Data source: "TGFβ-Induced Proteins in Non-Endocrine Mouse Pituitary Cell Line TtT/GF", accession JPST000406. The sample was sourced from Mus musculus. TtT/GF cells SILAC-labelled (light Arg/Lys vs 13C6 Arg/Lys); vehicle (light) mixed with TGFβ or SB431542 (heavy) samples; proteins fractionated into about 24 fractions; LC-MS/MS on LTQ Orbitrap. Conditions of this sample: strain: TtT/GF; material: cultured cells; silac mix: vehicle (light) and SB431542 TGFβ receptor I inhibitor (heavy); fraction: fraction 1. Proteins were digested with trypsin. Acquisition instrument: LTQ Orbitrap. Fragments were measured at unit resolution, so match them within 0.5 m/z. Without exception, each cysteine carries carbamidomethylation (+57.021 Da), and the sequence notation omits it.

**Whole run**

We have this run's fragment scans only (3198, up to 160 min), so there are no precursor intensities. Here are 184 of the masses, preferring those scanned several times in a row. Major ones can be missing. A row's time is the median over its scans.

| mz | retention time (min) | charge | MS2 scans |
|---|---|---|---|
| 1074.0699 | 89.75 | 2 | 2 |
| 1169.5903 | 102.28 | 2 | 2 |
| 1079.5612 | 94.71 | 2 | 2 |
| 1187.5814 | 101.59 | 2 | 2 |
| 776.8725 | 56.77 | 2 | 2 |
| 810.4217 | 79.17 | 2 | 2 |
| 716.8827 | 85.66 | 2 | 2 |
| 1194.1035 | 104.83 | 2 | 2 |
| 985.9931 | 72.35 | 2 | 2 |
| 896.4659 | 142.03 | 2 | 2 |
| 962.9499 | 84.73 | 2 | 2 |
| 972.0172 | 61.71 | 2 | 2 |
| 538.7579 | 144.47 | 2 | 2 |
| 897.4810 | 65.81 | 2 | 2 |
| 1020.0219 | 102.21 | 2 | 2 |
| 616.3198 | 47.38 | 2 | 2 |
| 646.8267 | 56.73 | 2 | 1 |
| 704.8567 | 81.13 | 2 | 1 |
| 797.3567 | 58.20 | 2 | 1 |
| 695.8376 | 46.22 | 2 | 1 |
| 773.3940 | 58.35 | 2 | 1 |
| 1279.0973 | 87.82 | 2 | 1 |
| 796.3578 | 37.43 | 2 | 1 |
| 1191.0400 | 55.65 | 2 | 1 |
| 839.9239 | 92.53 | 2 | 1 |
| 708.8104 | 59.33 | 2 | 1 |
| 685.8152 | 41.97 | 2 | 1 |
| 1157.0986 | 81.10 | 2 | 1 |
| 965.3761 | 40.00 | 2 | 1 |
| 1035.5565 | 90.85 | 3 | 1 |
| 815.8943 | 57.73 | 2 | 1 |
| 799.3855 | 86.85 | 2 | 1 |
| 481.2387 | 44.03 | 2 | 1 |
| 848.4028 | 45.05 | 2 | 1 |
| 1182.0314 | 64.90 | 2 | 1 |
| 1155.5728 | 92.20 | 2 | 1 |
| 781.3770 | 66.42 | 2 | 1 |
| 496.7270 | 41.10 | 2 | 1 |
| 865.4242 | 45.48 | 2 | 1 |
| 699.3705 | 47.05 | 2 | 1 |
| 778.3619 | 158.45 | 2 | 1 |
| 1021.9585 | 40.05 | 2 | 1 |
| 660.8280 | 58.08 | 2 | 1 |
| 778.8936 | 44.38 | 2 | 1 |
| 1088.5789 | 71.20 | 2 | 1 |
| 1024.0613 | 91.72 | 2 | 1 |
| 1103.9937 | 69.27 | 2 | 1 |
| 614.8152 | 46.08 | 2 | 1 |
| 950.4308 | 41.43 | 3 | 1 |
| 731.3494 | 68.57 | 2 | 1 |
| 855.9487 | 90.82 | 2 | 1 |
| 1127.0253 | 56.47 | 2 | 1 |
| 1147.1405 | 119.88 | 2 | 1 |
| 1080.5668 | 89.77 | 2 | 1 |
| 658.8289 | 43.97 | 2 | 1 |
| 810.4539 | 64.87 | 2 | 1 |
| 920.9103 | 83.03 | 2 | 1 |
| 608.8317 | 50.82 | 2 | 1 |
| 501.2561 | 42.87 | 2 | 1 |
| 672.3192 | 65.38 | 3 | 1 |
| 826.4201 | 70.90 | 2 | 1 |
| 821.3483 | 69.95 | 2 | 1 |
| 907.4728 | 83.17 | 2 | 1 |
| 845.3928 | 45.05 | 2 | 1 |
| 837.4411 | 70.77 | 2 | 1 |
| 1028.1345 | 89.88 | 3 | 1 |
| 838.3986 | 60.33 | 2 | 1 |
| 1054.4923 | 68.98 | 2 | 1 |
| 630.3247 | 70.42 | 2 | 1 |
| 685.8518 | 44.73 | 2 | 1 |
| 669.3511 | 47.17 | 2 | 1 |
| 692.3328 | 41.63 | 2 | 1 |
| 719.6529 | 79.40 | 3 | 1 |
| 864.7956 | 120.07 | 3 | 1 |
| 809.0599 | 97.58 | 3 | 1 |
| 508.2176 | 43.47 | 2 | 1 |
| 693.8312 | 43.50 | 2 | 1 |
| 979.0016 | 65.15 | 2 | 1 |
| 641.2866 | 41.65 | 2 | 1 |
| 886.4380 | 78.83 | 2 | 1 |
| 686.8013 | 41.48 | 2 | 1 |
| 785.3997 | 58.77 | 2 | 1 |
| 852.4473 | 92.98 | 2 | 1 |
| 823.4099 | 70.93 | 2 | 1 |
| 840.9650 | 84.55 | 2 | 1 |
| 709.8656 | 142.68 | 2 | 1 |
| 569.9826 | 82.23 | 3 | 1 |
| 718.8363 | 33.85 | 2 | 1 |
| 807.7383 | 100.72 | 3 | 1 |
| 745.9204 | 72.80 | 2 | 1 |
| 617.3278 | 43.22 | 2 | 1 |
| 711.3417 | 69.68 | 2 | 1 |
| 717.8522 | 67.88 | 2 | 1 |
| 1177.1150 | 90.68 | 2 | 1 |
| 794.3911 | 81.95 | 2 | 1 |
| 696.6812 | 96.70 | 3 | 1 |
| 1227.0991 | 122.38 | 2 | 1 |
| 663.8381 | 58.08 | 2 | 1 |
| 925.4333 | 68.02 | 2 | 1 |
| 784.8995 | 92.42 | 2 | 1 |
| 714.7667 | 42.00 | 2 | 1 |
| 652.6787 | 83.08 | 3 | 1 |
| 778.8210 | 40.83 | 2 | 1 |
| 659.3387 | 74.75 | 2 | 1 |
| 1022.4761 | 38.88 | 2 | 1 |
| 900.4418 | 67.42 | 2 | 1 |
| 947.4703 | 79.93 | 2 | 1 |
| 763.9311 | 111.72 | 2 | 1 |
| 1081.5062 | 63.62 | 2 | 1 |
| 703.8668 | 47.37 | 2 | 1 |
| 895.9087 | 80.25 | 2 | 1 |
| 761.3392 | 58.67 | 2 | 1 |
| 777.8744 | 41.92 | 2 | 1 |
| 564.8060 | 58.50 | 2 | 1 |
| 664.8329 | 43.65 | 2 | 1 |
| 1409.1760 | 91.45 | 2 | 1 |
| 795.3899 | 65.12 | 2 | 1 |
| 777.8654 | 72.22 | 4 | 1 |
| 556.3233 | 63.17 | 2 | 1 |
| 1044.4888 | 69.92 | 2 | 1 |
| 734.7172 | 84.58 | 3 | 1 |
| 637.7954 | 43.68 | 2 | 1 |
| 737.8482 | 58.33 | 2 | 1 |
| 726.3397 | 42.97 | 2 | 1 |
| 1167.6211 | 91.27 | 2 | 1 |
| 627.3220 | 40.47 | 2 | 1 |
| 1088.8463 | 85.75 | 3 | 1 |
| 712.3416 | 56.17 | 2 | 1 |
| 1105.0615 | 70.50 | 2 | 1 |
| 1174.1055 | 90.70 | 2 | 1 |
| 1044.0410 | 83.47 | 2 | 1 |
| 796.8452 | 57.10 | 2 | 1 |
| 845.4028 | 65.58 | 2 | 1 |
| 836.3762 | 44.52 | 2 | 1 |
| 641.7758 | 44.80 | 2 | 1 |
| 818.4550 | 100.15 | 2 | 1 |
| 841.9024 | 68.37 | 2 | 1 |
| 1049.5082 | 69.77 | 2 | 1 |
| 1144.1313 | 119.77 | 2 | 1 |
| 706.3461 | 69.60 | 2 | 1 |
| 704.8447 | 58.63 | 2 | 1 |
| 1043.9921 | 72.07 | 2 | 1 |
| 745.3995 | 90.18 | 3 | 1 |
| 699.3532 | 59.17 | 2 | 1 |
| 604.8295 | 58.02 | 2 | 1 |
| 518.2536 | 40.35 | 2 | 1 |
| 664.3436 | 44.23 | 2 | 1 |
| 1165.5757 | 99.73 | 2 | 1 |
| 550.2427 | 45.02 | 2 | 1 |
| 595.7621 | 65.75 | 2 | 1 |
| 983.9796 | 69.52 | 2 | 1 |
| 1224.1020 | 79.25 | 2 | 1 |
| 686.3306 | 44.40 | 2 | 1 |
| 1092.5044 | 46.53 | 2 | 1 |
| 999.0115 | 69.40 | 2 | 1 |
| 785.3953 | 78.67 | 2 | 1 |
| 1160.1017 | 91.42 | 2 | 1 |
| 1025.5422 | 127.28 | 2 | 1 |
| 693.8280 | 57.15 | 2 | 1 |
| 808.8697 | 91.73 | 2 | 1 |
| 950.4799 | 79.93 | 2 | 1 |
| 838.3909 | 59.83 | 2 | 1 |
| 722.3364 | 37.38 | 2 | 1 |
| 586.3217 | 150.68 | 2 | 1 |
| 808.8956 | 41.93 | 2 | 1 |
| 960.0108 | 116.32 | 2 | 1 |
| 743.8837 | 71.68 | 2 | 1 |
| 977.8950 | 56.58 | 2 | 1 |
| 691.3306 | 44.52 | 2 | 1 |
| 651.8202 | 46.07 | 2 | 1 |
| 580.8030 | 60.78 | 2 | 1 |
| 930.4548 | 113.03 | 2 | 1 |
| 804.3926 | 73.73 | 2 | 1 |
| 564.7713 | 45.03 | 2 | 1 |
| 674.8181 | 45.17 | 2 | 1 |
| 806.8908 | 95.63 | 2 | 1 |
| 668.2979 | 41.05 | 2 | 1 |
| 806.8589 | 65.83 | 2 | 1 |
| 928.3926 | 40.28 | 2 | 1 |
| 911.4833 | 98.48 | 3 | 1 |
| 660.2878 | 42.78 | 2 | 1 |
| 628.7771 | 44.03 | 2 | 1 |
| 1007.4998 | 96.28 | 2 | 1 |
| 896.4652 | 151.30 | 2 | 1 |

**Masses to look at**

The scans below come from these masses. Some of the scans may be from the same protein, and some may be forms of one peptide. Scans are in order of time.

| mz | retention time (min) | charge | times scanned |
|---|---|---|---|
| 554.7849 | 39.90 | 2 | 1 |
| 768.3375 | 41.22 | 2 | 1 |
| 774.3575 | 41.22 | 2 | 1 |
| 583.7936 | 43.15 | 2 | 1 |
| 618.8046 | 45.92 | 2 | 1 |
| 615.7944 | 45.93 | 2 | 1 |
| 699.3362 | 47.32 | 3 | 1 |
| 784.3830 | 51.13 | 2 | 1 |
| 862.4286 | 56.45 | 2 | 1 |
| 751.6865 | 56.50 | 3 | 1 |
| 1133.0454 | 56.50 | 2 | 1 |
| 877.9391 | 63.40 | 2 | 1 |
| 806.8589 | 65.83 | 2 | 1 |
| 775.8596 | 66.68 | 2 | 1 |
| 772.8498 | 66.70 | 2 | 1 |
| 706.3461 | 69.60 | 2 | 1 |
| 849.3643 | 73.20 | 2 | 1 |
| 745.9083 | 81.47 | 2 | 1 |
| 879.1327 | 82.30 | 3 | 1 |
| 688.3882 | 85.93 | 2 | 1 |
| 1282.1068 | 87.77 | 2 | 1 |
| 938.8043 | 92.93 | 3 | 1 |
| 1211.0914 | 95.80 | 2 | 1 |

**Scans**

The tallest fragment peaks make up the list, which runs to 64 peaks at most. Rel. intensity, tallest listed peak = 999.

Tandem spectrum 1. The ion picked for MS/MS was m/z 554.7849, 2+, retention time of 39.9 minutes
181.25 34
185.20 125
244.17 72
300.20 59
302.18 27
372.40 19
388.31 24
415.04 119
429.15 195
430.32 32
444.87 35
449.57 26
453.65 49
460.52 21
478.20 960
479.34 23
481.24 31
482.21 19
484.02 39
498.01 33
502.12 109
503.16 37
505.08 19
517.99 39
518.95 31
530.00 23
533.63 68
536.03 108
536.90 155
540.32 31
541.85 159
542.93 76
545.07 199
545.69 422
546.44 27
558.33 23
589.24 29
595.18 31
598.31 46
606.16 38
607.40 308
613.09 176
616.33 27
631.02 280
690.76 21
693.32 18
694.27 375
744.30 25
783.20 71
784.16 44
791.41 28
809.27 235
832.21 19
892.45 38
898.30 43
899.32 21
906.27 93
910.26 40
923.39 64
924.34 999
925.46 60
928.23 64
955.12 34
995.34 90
Call: LADDSEPTVR(+6.02) - 99%
What each peak is:
mz,ion
478.20,y4
607.40,y5
694.27,y6
809.27,y7
924.34,y8
995.34,y9
185.20,b2
415.04,b4
502.12,b5
631.02,b6
928.23,b9
589.24,y5-18
906.27,y8-18
484.02,b5-18
613.09,b6-18
910.26,b9-18
545.69,parent-18^2
479.34,y4 iso1
503.16,b5 iso1
925.46,y8 iso1

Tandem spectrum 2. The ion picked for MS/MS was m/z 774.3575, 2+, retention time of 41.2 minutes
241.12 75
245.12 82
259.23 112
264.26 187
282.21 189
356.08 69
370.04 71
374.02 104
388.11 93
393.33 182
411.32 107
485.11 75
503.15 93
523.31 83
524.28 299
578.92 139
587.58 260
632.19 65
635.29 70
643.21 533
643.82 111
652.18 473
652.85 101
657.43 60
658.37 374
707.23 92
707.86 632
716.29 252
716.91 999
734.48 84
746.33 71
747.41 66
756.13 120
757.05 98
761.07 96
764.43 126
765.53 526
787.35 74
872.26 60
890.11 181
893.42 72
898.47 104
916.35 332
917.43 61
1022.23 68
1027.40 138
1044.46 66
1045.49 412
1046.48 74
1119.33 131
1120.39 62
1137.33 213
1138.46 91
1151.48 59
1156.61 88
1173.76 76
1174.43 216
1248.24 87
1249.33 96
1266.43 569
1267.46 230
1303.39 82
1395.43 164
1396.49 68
Call: DEEEEEEK(+6.02)LEEK(+6.02) - 99%
What each peak is:
mz,ion
282.21,y2
411.32,y3
524.28,y4
658.37,y5
787.35,y6
916.35,y7
1045.49,y8
523.31,y8^2
1174.43,y9
1303.39,y10
652.18,y10^2
716.91,y11^2
245.12,b2
374.02,b3
503.15,b4
632.19,b5
761.07,b6
890.11,b7
1137.33,b9
1266.43,b10
1395.43,b11
898.47,y7-18
1027.40,y8-18
578.92,y9-18^2
643.21,y10-18^2
707.86,y11-18^2
356.08,b3-18
485.11,b4-18
872.26,b7-18
1119.33,b9-18
1249.33,b10-17
765.53,parent-18^2
917.43,y7 iso1
1046.48,y8 iso1
1138.46,b9 iso1
1267.46,b10 iso1
1396.49,b11 iso1

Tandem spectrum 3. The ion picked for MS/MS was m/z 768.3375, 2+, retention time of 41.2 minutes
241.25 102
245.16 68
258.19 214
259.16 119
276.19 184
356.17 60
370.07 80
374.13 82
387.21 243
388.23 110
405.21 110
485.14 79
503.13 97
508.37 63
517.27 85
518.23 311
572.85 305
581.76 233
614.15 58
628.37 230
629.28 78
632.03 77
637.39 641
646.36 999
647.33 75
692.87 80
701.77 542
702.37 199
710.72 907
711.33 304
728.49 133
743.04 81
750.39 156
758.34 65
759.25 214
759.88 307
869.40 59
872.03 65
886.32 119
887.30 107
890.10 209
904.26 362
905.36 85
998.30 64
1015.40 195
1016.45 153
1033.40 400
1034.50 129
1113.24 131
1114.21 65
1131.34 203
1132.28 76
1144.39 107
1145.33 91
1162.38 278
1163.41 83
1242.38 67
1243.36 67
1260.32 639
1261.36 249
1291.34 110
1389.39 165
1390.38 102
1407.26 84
Relative to scan 2, this peptide measures about 12.04 Da lighter. Shared peaks include that scan's b2, b3, b4, b5 and b7. Shifted by that mass, divided by the ion's charge: scan 2's y7 to 904.26, y8 to 1033.40, y8^2 to 517.27, y9 to 1162.38, y10 to 1291.34.
Call: DEEEEEEKLEEK - 99%
What each peak is:
mz,ion
276.19,y2
405.21,y3
518.23,y4
904.26,y7
1033.40,y8
517.27,y8^2
1162.38,y9
581.76,y9^2
1291.34,y10
710.72,y11^2
245.16,b2
374.13,b3
503.13,b4
632.03,b5
890.10,b7
1131.34,b9
1260.32,b10
1389.39,b11
628.37,y5-18
758.34,y6-17
886.32,y7-18
1015.40,y8-18
1144.39,y9-18
572.85,y9-18^2
637.39,y10-18^2
701.77,y11-18^2
356.17,b3-18
485.14,b4-18
614.15,b5-18
743.04,b6-18
872.03,b7-18
1113.24,b9-18
1242.38,b10-18
1243.36,b10-17
646.36,y5 or y10^2
759.25,parent-18^2
905.36,y7 iso1
1016.45,y8-18 iso1
1034.50,y8 iso1
1132.28,b9 iso1
1145.33,y9-18 iso1
1163.41,y9 iso1
1261.36,b10 iso1
1390.38,b11 iso1

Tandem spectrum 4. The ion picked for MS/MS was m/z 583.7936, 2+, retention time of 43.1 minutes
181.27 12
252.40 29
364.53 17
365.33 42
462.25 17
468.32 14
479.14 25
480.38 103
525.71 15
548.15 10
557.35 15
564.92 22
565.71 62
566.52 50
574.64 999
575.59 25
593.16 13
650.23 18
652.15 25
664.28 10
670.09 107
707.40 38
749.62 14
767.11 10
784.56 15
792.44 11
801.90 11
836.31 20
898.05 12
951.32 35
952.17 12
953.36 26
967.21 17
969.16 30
Call: QSDENLDLAR(+6.02) - 99%
What each peak is:
mz,ion
252.40,y2
365.33,y3
480.38,y4
707.40,y6
670.09,b6-17
574.64,parent-18^2

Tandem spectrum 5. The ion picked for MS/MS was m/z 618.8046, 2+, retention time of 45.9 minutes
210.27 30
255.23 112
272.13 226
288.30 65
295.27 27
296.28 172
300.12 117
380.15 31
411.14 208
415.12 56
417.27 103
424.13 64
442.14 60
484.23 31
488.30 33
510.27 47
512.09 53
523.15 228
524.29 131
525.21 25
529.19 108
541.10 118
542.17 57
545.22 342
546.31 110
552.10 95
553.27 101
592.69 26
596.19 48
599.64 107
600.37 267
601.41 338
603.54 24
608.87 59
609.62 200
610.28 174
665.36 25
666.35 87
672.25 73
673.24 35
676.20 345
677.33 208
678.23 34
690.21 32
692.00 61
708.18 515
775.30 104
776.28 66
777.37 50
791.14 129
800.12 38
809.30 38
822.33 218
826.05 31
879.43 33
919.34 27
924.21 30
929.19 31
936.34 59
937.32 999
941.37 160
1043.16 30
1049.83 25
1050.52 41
Call: WIDNPTVDDR(+6.02) - 99%
What each peak is:
mz,ion
296.28,y2
411.14,y3
510.27,y4
708.18,y6
822.33,y7
937.32,y8
1050.52,y9
300.12,b2
415.12,b3
529.19,b4
941.37,b8
690.21,y6-18
919.34,y8-18
512.09,b4-17
809.30,b7-17
272.13,a2
609.62,parent-18^2

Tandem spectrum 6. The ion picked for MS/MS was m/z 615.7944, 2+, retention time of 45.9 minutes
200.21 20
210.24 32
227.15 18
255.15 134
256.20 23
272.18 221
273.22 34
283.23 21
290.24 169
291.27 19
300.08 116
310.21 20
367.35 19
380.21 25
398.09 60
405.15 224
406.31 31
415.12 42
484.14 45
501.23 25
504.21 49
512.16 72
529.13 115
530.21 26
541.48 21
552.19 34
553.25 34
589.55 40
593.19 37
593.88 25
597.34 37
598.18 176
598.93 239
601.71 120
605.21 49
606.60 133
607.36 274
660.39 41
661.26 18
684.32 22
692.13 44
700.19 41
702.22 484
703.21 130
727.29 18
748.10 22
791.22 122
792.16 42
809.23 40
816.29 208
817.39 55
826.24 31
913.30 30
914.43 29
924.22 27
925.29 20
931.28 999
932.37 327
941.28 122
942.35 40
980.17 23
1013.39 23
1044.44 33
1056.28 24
Compared with scan 5, the neutral mass is about 6.02 Da lighter. The peaks in common include scan 5's b2, b3, b4 and b8. Moved by the same mass: that scan's y2 to 290.24, y3 to 405.15, y4 to 504.21, y6 to 702.22, y7 to 816.29.
Call: WIDNPTVDDR - 99%
What each peak is:
mz,ion
290.24,y2
405.15,y3
504.21,y4
605.21,y5
702.22,y6
816.29,y7
931.28,y8
1044.44,y9
300.08,b2
415.12,b3
529.13,b4
727.29,b6
826.24,b7
941.28,b8
1056.28,b9
684.32,y6-18
512.16,b4-17
809.23,b7-17
272.18,a2
501.23,a4
598.18,a5
606.60,parent-18^2
406.31,y3 iso1
530.21,b4 iso1
703.21,y6 iso1
817.39,y7 iso1
932.37,y8 iso1
942.35,b8 iso1

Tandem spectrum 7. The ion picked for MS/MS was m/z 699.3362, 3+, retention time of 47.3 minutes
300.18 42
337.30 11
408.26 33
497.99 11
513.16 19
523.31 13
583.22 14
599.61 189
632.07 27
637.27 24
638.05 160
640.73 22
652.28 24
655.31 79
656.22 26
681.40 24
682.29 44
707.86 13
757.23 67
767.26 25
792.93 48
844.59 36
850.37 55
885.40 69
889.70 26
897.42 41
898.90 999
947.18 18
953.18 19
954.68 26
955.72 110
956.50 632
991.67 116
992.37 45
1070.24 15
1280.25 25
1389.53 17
Call: IADPDAVK(+6.02)PDDWDEDAPSK(+6.02) - 99%
What each peak is:
mz,ion
408.26,y4
523.31,y5
652.28,y6
767.26,y7
640.73,y11^2
757.23,y13^2
792.93,y14^2
850.37,y15^2
898.90,y16^2
599.61,y16^3
956.50,y17^2
638.05,y17^3
991.67,y18^2
300.18,b3
583.22,b6
682.29,b7

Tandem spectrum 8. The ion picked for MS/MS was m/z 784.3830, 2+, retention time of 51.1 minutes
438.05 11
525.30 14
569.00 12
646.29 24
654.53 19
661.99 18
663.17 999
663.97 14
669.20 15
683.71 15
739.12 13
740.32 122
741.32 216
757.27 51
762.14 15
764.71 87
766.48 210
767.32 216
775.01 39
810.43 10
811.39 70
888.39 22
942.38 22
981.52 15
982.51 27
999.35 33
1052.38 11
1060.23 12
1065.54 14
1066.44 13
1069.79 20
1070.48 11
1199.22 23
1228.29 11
Call: ELPPDQAEYCIAR(+6.02) - 35%
What each peak is:
mz,ion
888.39,y7
663.17,y11^2
999.35,y8-17

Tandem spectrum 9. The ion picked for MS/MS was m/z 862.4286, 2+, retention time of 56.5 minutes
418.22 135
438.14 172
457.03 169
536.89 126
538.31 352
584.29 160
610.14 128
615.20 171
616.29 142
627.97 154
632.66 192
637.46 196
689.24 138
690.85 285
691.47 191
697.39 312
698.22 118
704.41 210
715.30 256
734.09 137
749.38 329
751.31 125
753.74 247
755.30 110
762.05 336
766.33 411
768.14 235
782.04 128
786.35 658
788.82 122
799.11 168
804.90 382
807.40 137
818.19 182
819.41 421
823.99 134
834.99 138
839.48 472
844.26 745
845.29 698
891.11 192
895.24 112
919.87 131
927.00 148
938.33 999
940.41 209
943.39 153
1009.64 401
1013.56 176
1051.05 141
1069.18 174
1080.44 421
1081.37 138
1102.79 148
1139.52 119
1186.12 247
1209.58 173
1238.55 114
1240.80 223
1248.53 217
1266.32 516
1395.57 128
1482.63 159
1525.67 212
Call: ALGSEGEAAATEVDLER(+6.02) - 99%
What each peak is:
mz,ion
538.31,y4
637.46,y5
766.33,y6
938.33,y8
1009.64,y9
1080.44,y10
1209.58,y11
1266.32,y12
1395.57,y13
1482.63,y14
715.30,b8
786.35,b9
1248.53,y12-18
768.14,b9-18
940.41,b11-18
1525.67,b16-18
1081.37,y10 iso1

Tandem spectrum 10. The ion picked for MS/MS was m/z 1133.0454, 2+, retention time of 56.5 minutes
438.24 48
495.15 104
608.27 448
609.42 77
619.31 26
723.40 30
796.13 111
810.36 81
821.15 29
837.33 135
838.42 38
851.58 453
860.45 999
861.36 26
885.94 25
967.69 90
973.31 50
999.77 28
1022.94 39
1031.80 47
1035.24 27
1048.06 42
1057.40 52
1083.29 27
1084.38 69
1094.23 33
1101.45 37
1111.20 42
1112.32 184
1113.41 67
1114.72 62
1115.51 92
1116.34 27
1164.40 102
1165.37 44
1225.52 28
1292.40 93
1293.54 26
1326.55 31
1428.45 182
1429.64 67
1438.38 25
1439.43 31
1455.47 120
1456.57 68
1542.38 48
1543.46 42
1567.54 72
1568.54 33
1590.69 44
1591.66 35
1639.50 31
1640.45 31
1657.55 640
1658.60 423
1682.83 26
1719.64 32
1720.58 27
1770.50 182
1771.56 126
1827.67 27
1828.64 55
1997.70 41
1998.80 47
Call: AMEVDER(+6.02)PTEQYSDIGGLDK(+6.02) - 99%
What each peak is:
mz,ion
438.24,y4
495.15,y5
608.27,y6
723.40,y7
810.36,y8
973.31,y9
1101.45,y10
1428.45,y13
1590.69,y14
796.13,y14^2
1719.64,y15
860.45,y15^2
967.69,y17^2
1031.80,y18^2
837.33,b7
1035.24,b9
1164.40,b10
1292.40,b11
1455.47,b12
1542.38,b13
1657.55,b14
1770.50,b15
1827.67,b16
1997.70,b18
1083.29,y10-18
1084.38,y10-17
851.58,y15-18^2
1438.38,b12-17
1639.50,b14-18
609.42,y6 iso1
838.42,b7 iso1
1165.37,b10 iso1
1293.54,b11 iso1
1429.64,y13 iso1
1456.57,b12 iso1
1543.46,b13 iso1
1591.66,y14 iso1
1658.60,b14 iso1
1720.58,y15 iso1
1771.56,b15 iso1
1998.80,b18 iso1

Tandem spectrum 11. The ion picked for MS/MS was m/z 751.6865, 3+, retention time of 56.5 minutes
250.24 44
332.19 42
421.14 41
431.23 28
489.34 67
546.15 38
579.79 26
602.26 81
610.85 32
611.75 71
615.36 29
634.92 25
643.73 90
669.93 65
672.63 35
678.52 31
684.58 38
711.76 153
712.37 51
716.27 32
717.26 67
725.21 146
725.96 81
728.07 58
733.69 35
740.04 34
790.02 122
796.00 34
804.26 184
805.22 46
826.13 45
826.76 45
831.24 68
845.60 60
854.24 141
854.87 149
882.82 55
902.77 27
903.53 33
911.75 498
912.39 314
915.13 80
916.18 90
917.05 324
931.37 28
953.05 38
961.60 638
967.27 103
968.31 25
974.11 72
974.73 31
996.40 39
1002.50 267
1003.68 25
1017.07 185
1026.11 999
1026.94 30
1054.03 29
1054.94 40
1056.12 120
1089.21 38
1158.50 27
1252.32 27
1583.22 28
Compared with scan 10, the neutral mass is about 12.04 Da lighter. Shifted by that mass, divided by the ion's charge: that scan's y14^2 to 790.02, y15^2 to 854.87, y17^2 to 961.60, y18^2 to 1026.11.
Call: AMEVDERPTEQYSDIGGLDK - 99%
What each peak is:
mz,ion
602.26,y6
717.26,y7
804.26,y8
967.27,y9
711.76,y13^2
790.02,y14^2
854.87,y15^2
912.39,y16^2
961.60,y17^2
1026.11,y18^2
431.23,b4
546.15,b5
831.24,b7
1158.50,b10
579.79,b10^2
643.73,b11^2
725.21,b12^2
882.82,b15^2
996.40,b18^2
1054.03,b19^2
1017.07,y18-18^2
716.27,b12-18^2
805.22,y8 iso1
968.31,y9 iso1

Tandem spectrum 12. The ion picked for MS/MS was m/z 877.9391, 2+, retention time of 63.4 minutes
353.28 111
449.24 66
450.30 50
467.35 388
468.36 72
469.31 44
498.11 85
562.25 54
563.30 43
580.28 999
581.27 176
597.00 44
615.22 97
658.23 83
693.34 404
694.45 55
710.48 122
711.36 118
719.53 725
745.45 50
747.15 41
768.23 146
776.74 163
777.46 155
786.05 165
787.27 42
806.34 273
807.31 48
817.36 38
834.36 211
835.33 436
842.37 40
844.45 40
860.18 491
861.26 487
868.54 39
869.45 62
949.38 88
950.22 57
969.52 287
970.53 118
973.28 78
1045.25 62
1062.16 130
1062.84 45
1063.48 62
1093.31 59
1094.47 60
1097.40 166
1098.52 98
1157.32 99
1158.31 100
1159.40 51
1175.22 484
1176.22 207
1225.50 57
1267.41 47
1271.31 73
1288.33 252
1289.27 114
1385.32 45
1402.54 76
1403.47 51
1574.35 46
Call: SDDPDQQYLILNTAR(+6.02) - 99%
What each peak is:
mz,ion
353.28,y3
467.35,y4
580.28,y5
693.34,y6
806.34,y7
969.52,y8
1097.40,y9
1225.50,y10
719.53,y12^2
776.74,y13^2
834.36,y14^2
658.23,b6
786.05,b7
949.38,b8
1062.16,b9
1175.22,b10
1288.33,b11
1402.54,b12
562.25,y5-18
710.48,y12-18^2
1045.25,b9-17
1157.32,b10-18
1158.31,b10-17
1271.31,b11-17
1385.32,b12-17
468.36,y4 iso1
581.27,y5 iso1
694.45,y6 iso1
807.31,y7 iso1
950.22,b8 iso1
970.53,y8 iso1
1098.52,y9 iso1
1159.40,b10-17 iso1
1176.22,b10 iso1
1289.27,b11 iso1
1403.47,b12 iso1

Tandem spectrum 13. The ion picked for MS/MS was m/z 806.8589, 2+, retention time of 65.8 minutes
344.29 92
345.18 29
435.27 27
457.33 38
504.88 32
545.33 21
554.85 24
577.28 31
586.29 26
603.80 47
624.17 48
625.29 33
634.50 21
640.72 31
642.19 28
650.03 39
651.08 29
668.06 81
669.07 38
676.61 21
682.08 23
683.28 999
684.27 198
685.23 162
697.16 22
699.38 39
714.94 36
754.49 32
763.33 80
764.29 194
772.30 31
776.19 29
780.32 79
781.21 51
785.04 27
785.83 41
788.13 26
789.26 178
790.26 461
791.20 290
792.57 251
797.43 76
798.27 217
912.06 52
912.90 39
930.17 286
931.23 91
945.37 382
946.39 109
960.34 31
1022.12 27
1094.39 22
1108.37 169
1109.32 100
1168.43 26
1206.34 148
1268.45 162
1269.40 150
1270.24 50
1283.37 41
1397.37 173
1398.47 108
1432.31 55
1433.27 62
Call: SQECYFDPELYR(+6.02) - 99%
What each peak is:
mz,ion
586.29,y4
683.28,y5
798.27,y6
945.37,y7
1108.37,y8
554.85,y8^2
1268.45,y9
1397.37,y10
699.38,y10^2
763.33,y11^2
668.06,b5
930.17,b7
1269.40,b10
1432.31,b11
780.32,y6-18
650.03,b5-18
669.07,b5 iso1
684.27,y5 iso1
931.23,b7 iso1
946.39,y7 iso1
1109.32,y8 iso1
1270.24,b10 iso1
1398.47,y10 iso1

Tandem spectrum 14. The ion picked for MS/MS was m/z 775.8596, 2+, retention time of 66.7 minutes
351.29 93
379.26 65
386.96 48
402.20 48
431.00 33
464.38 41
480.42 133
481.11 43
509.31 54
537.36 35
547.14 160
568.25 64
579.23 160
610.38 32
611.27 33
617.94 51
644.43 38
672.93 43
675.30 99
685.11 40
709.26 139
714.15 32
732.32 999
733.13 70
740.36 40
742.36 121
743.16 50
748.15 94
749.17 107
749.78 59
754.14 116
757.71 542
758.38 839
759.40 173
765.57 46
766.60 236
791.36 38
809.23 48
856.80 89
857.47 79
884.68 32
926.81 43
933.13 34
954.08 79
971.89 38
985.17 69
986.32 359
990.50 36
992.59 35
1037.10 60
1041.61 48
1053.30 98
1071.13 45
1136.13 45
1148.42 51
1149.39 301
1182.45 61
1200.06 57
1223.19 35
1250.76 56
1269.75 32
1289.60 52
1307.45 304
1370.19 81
Call: DQGTYEDYVEGLR(+6.02) - 99%
What each peak is:
mz,ion
351.29,y3
480.42,y4
579.23,y5
742.36,y6
857.47,y7
986.32,y8
1149.39,y9
1307.45,y11
402.20,b4
809.23,b7
1071.13,b9
1370.19,b12
1289.60,y11-18
709.26,y12-18^2
547.14,b5-18
1053.30,b9-18
1182.45,b10-18
766.60,parent-18^2

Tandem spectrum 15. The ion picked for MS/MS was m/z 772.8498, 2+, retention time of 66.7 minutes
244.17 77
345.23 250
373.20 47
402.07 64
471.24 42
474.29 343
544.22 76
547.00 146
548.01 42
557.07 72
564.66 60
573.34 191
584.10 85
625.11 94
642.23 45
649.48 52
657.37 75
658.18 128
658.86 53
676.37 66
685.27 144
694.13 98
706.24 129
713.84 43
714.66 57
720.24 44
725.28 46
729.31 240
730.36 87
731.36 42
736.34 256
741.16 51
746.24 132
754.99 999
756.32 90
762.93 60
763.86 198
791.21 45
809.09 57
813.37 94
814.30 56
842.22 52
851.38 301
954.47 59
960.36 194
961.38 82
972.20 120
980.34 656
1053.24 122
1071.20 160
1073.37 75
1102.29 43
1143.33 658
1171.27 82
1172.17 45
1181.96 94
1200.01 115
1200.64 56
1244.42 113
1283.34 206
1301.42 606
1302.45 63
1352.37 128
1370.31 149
Against scan 14, this peptide measures about 6.02 Da lighter. The peaks in common include scan 14's b4, b7, b9 and b12. Shifted by that mass: that scan's y3 to 345.23, y4 to 474.29, y5 to 573.34, y6 to 736.34, y7 to 851.38.
Call: DQGTYEDYVEGLR - 99%
What each peak is:
mz,ion
345.23,y3
474.29,y4
573.34,y5
736.34,y6
851.38,y7
980.34,y8
1143.33,y9
1244.42,y10
1301.42,y11
244.17,b2
402.07,b4
694.13,b6
809.09,b7
972.20,b8
1071.20,b9
1370.31,b12
706.24,y12-18^2
547.00,b5-18
791.21,b7-18
1053.24,b9-18
1352.37,b12-18
763.86,parent-18^2
1302.45,y11 iso1

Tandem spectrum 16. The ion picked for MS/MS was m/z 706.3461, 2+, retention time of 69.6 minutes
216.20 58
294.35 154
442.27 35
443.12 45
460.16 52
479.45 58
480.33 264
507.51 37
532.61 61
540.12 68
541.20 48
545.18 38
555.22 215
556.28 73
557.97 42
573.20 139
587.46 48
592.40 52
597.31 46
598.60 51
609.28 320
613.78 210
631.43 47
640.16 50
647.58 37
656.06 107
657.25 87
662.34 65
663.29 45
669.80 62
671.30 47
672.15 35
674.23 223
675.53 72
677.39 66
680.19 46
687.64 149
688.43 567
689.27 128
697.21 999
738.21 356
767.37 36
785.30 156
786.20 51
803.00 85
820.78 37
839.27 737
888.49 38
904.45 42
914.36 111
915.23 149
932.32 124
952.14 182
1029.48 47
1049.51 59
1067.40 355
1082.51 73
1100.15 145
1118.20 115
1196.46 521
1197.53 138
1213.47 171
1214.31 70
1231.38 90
Call: NTEDLTEEWLR(+6.02) - 99%
What each peak is:
mz,ion
294.35,y2
480.33,y3
609.28,y4
738.21,y5
839.27,y6
952.14,y7
1067.40,y8
1196.46,y9
216.20,b2
460.16,b4
573.20,b5
674.23,b6
803.00,b7
932.32,b8
1118.20,b9
1231.38,b10
1049.51,y8-18
443.12,b4-17
555.22,b5-18
656.06,b6-18
785.30,b7-18
914.36,b8-18
915.23,b8-17
1213.47,b10-18
545.18,a5
697.21,parent-18^2
1197.53,y9 iso1

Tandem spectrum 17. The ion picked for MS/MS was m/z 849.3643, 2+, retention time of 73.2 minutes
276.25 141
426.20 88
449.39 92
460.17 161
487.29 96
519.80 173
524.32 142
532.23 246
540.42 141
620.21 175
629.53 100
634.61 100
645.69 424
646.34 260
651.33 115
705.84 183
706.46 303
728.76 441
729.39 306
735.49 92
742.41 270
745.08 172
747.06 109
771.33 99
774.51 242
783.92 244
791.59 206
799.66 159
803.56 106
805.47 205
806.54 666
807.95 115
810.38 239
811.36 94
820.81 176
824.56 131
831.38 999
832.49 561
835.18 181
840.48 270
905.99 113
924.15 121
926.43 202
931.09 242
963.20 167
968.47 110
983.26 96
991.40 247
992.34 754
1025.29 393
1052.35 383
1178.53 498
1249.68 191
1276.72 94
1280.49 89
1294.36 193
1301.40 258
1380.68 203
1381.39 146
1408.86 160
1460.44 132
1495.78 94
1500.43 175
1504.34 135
Call: AMDSDWFAQNYMGR(+6.02) - 99%
What each peak is:
mz,ion
532.23,y4
646.34,y5
774.51,y6
992.34,y8
1178.53,y9
1380.68,y11
1495.78,y12
706.46,b6
1052.35,b9
1460.44,b12
835.18,b7-18
840.48,parent-18^2

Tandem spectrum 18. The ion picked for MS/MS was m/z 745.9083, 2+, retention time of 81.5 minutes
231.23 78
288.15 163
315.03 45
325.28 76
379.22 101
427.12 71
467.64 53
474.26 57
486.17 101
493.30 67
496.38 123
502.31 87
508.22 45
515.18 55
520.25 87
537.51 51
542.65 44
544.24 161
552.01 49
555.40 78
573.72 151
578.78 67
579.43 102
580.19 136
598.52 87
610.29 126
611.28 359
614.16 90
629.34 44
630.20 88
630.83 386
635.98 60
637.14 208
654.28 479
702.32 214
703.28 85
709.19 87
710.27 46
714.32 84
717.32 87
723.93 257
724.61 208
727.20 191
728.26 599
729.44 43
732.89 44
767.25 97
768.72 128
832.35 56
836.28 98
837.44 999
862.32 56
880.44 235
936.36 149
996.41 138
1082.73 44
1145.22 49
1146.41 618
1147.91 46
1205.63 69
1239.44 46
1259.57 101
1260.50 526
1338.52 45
Call: TENPLVLIDEVDK(+6.02) - 99%
What each peak is:
mz,ion
496.38,y4
611.28,y5
837.44,y7
936.36,y8
1146.41,y10
573.72,y10^2
1260.50,y11
630.83,y11^2
231.23,b2
555.40,b5
654.28,b6
767.25,b7
880.44,b8
1338.52,b12
637.14,b6-17
862.32,b8-18
1205.63,b11-18

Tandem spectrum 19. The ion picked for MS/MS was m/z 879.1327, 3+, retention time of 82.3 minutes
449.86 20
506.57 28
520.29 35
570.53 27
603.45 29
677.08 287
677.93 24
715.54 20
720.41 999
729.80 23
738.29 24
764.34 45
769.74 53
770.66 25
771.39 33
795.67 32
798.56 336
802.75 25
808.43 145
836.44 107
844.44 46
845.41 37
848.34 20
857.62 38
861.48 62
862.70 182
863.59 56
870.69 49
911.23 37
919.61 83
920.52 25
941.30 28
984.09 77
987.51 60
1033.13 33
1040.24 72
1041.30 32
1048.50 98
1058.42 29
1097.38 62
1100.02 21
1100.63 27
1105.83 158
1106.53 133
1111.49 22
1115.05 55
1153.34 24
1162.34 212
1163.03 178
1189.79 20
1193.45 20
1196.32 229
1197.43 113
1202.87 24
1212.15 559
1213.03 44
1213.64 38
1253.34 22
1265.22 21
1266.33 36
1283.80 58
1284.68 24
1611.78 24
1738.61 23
Call: LVVLDEELEGVSPDELK(+6.02)DELPER(+6.02) - 99%
What each peak is:
mz,ion
520.29,y4
764.34,y6
677.08,y11^2
720.41,y12^2
798.56,y14^2
862.70,y15^2
919.61,y16^2
984.09,y17^2
1048.50,y18^2
1162.34,y20^2
1212.15,y21^2
808.43,y21^3
911.23,b8
1097.38,b10
1196.32,b11
1058.42,b19^2
1115.05,b20^2
1105.83,y19^2 or b20-18^2
1197.43,b11 iso1

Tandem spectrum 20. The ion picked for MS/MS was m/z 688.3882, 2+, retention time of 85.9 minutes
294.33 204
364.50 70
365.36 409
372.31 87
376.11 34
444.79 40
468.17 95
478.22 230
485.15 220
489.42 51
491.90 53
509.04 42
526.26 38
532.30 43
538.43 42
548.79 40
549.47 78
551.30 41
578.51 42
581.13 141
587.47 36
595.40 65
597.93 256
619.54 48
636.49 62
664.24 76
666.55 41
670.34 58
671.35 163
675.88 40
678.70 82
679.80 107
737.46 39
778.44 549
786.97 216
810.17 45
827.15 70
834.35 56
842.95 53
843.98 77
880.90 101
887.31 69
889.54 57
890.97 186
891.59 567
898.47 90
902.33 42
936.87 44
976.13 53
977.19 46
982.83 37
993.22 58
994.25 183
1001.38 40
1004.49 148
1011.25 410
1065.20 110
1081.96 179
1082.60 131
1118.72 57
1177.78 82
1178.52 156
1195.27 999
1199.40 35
Call: DAANLLNDALAIR(+6.02) - 99%
What each peak is:
mz,ion
294.33,y2
365.36,y3
478.22,y4
549.47,y5
778.44,y7
891.59,y8
1004.49,y9
1118.72,y10
595.40,y11^2
372.31,b4
485.15,b5
898.47,b9
1011.25,b10
1082.60,b11
532.30,y5-17
468.17,b5-17
1177.78,b12-18
1178.52,b12-17

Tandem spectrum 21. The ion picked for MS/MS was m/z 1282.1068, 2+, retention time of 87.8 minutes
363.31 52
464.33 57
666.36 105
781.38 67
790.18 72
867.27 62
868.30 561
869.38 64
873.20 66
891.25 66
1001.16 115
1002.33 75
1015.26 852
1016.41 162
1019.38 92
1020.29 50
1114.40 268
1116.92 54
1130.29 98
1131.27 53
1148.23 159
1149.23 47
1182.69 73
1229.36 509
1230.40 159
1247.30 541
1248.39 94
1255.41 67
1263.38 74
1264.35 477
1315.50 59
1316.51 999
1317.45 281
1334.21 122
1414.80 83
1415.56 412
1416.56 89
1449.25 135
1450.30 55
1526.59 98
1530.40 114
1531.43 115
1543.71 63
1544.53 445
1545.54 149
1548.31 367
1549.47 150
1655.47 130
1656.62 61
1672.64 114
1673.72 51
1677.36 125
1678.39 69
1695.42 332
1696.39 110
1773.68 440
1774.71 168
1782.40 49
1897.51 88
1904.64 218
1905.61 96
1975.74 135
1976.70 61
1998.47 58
Call: AQMQEAMTQEVSDVFSDTTTPIK(+6.02) - 99%
What each peak is:
mz,ion
464.33,y4
666.36,y6
781.38,y7
868.30,y8
1015.26,y9
1114.40,y10
1229.36,y11
1316.51,y12
1415.56,y13
1544.53,y14
1672.64,y15
1773.68,y16
1904.64,y17
1975.74,y18
1116.92,y20^2
1182.69,y21^2
790.18,b7
891.25,b8
1019.38,b9
1148.23,b10
1247.30,b11
1334.21,b12
1449.25,b13
1548.31,b14
1695.42,b15
1782.40,b16
1897.51,b17
1998.47,b18
1526.59,y14-18
1655.47,y15-17
873.20,b8-18
1001.16,b9-18
1130.29,b10-18
1530.40,b14-18
1677.36,b15-18
869.38,y8 iso1
1016.41,y9 iso1
1020.29,b9 iso1
1149.23,b10 iso1
1230.40,y11 iso1
1248.39,b11 iso1
1317.45,y12 iso1
1416.56,y13 iso1
1450.30,b13 iso1
1545.54,y14 iso1
1549.47,b14 iso1
1656.62,y15-17 iso1
1673.72,y15 iso1
1696.39,b15 iso1
1774.71,y16 iso1
1905.61,y17 iso1
1976.70,y18 iso1

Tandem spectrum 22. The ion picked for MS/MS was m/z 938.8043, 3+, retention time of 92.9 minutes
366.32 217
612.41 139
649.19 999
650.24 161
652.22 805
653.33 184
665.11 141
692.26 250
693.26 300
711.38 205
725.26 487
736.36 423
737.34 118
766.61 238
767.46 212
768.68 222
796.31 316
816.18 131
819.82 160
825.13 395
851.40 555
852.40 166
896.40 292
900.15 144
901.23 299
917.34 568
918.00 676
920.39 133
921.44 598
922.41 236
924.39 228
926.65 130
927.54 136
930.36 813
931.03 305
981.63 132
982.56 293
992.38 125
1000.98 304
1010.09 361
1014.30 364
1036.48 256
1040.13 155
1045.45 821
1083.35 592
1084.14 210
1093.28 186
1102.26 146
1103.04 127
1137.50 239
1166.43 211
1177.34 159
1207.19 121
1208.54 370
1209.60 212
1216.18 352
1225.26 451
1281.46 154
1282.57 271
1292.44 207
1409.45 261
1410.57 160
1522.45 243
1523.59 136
Call: VEQIAAIAQELNELDYYDSPSVNAR(+6.02) - 99%
What each peak is:
mz,ion
366.32,y3
649.19,y6
736.36,y7
851.40,y8
1014.30,y9
1177.34,y10
1292.44,y11
825.13,y14^2
1010.09,y17^2
1045.45,y18^2
1102.26,y19^2
1137.50,y20^2
725.26,b7
796.31,b8
924.39,b9
1166.43,b11
1409.45,b13
819.82,b15^2
901.23,b16^2
982.56,b17^2
1040.13,b18^2
1083.35,b19^2
1225.26,b22^2
1282.57,b23^2
1216.18,b22-18^2
896.40,a9
1036.48,b10-17 or y18-18^2
650.24,y6 iso1
737.34,y7 iso1
852.40,y8 iso1
1410.57,b13 iso1

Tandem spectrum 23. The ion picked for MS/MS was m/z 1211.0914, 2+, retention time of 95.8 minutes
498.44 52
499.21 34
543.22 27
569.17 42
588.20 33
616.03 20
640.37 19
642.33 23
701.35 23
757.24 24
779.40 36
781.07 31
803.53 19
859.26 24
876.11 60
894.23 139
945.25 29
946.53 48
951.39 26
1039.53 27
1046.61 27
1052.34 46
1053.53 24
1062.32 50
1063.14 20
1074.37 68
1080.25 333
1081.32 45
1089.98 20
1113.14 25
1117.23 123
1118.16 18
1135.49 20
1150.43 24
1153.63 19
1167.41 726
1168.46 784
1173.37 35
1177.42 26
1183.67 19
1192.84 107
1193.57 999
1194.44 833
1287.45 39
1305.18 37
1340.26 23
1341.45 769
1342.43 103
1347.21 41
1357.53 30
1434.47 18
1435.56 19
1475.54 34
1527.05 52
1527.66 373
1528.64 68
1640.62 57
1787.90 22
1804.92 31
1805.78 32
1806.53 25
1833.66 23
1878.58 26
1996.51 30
Call: EFVEEFIWPAVQSSALYEDR(+6.02) - 99%
What each peak is:
mz,ion
588.20,y4
701.35,y5
859.26,y7
1074.37,y9
1173.37,y10
1341.45,y12
1527.66,y13
1640.62,y14
1787.90,y15
781.07,b6
894.23,b7
1080.25,b8
1177.42,b9
1475.54,b12
1833.66,b16
616.03,b5-18
876.11,b7-18
1062.32,b8-18
1052.34,a8
1063.14,b8-18 iso1
1081.32,b8 iso1
1342.43,y12 iso1
1528.64,y13 iso1

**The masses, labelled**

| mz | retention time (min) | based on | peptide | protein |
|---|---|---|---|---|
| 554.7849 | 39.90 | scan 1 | LADDSEPTVR(+6.02) | Ppp4r1 |
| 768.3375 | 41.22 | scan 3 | DEEEEEEKLEEK | Canx |
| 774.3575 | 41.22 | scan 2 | DEEEEEEK(+6.02)LEEK(+6.02) | Canx |
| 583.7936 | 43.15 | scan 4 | QSDENLDLAR(+6.02) | Lonp1 |
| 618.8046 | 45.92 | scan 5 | WIDNPTVDDR(+6.02) | Vcl |
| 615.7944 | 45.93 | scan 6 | WIDNPTVDDR | Vcl |
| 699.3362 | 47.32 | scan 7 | IADPDAVK(+6.02)PDDWDEDAPSK(+6.02) | Canx |
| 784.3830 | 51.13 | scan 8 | ELPPDQAEYCIAR(+6.02) (only a guess) | Actn1 (or a close relative), if the peptide is right |
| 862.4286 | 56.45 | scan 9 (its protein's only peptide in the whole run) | ALGSEGEAAATEVDLER(+6.02) | Slk (rests on one peptide) |
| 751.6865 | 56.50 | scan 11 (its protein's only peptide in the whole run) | AMEVDERPTEQYSDIGGLDK | Psmc3 (rests on one peptide) |
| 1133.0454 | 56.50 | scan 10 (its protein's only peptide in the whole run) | AMEVDER(+6.02)PTEQYSDIGGLDK(+6.02) | Psmc3 (rests on one peptide) |
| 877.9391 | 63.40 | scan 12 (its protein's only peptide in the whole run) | SDDPDQQYLILNTAR(+6.02) | Vps35 (rests on one peptide) |
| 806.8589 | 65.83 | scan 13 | SQECYFDPELYR(+6.02) | Lamc1 |
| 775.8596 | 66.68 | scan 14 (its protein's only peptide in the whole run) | DQGTYEDYVEGLR(+6.02) | Myl6 (rests on one peptide) |
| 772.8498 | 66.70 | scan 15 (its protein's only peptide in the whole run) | DQGTYEDYVEGLR | Myl6 (rests on one peptide) |
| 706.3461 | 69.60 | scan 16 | NTEDLTEEWLR(+6.02) | Gmfb |
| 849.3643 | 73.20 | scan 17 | AMDSDWFAQNYMGR(+6.02) | Hadhb |
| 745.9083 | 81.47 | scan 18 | TENPLVLIDEVDK(+6.02) | Lonp1 |
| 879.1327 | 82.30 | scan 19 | LVVLDEELEGVSPDELK(+6.02)DELPER(+6.02) | Gmfb |
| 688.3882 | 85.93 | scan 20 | DAANLLNDALAIR(+6.02) | Klc1 |
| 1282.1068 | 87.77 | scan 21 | AQMQEAMTQEVSDVFSDTTTPIK(+6.02) | Vcl |
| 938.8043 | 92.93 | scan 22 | VEQIAAIAQELNELDYYDSPSVNAR(+6.02) | Actn1 |
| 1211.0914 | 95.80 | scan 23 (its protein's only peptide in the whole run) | EFVEEFIWPAVQSSALYEDR(+6.02) | Ass1 (rests on one peptide) |

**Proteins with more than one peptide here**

- Scans 2, 3 and 7: 2 peptides of Calnexin (Canx, P35564). These scans cover residues 294-312 and 539-550 of its 591 residues.
- Scans 4 and 18: 2 peptides of Lon protease homolog, mitochondrial (Lonp1, Q8CGK3). These scans cover residues 462-471 and 571-583 of its 949 residues.
- Scans 5, 6 and 21: 2 peptides of Vinculin (Vcl, Q64727). These scans cover residues 503-512 and 585-607 of its 1066 residues.
- Scans 16 and 19: 2 peptides of Glia maturation factor beta (Gmfb, Q9CQI3). These scans cover residues 42-64 and 125-135 of its 142 residues.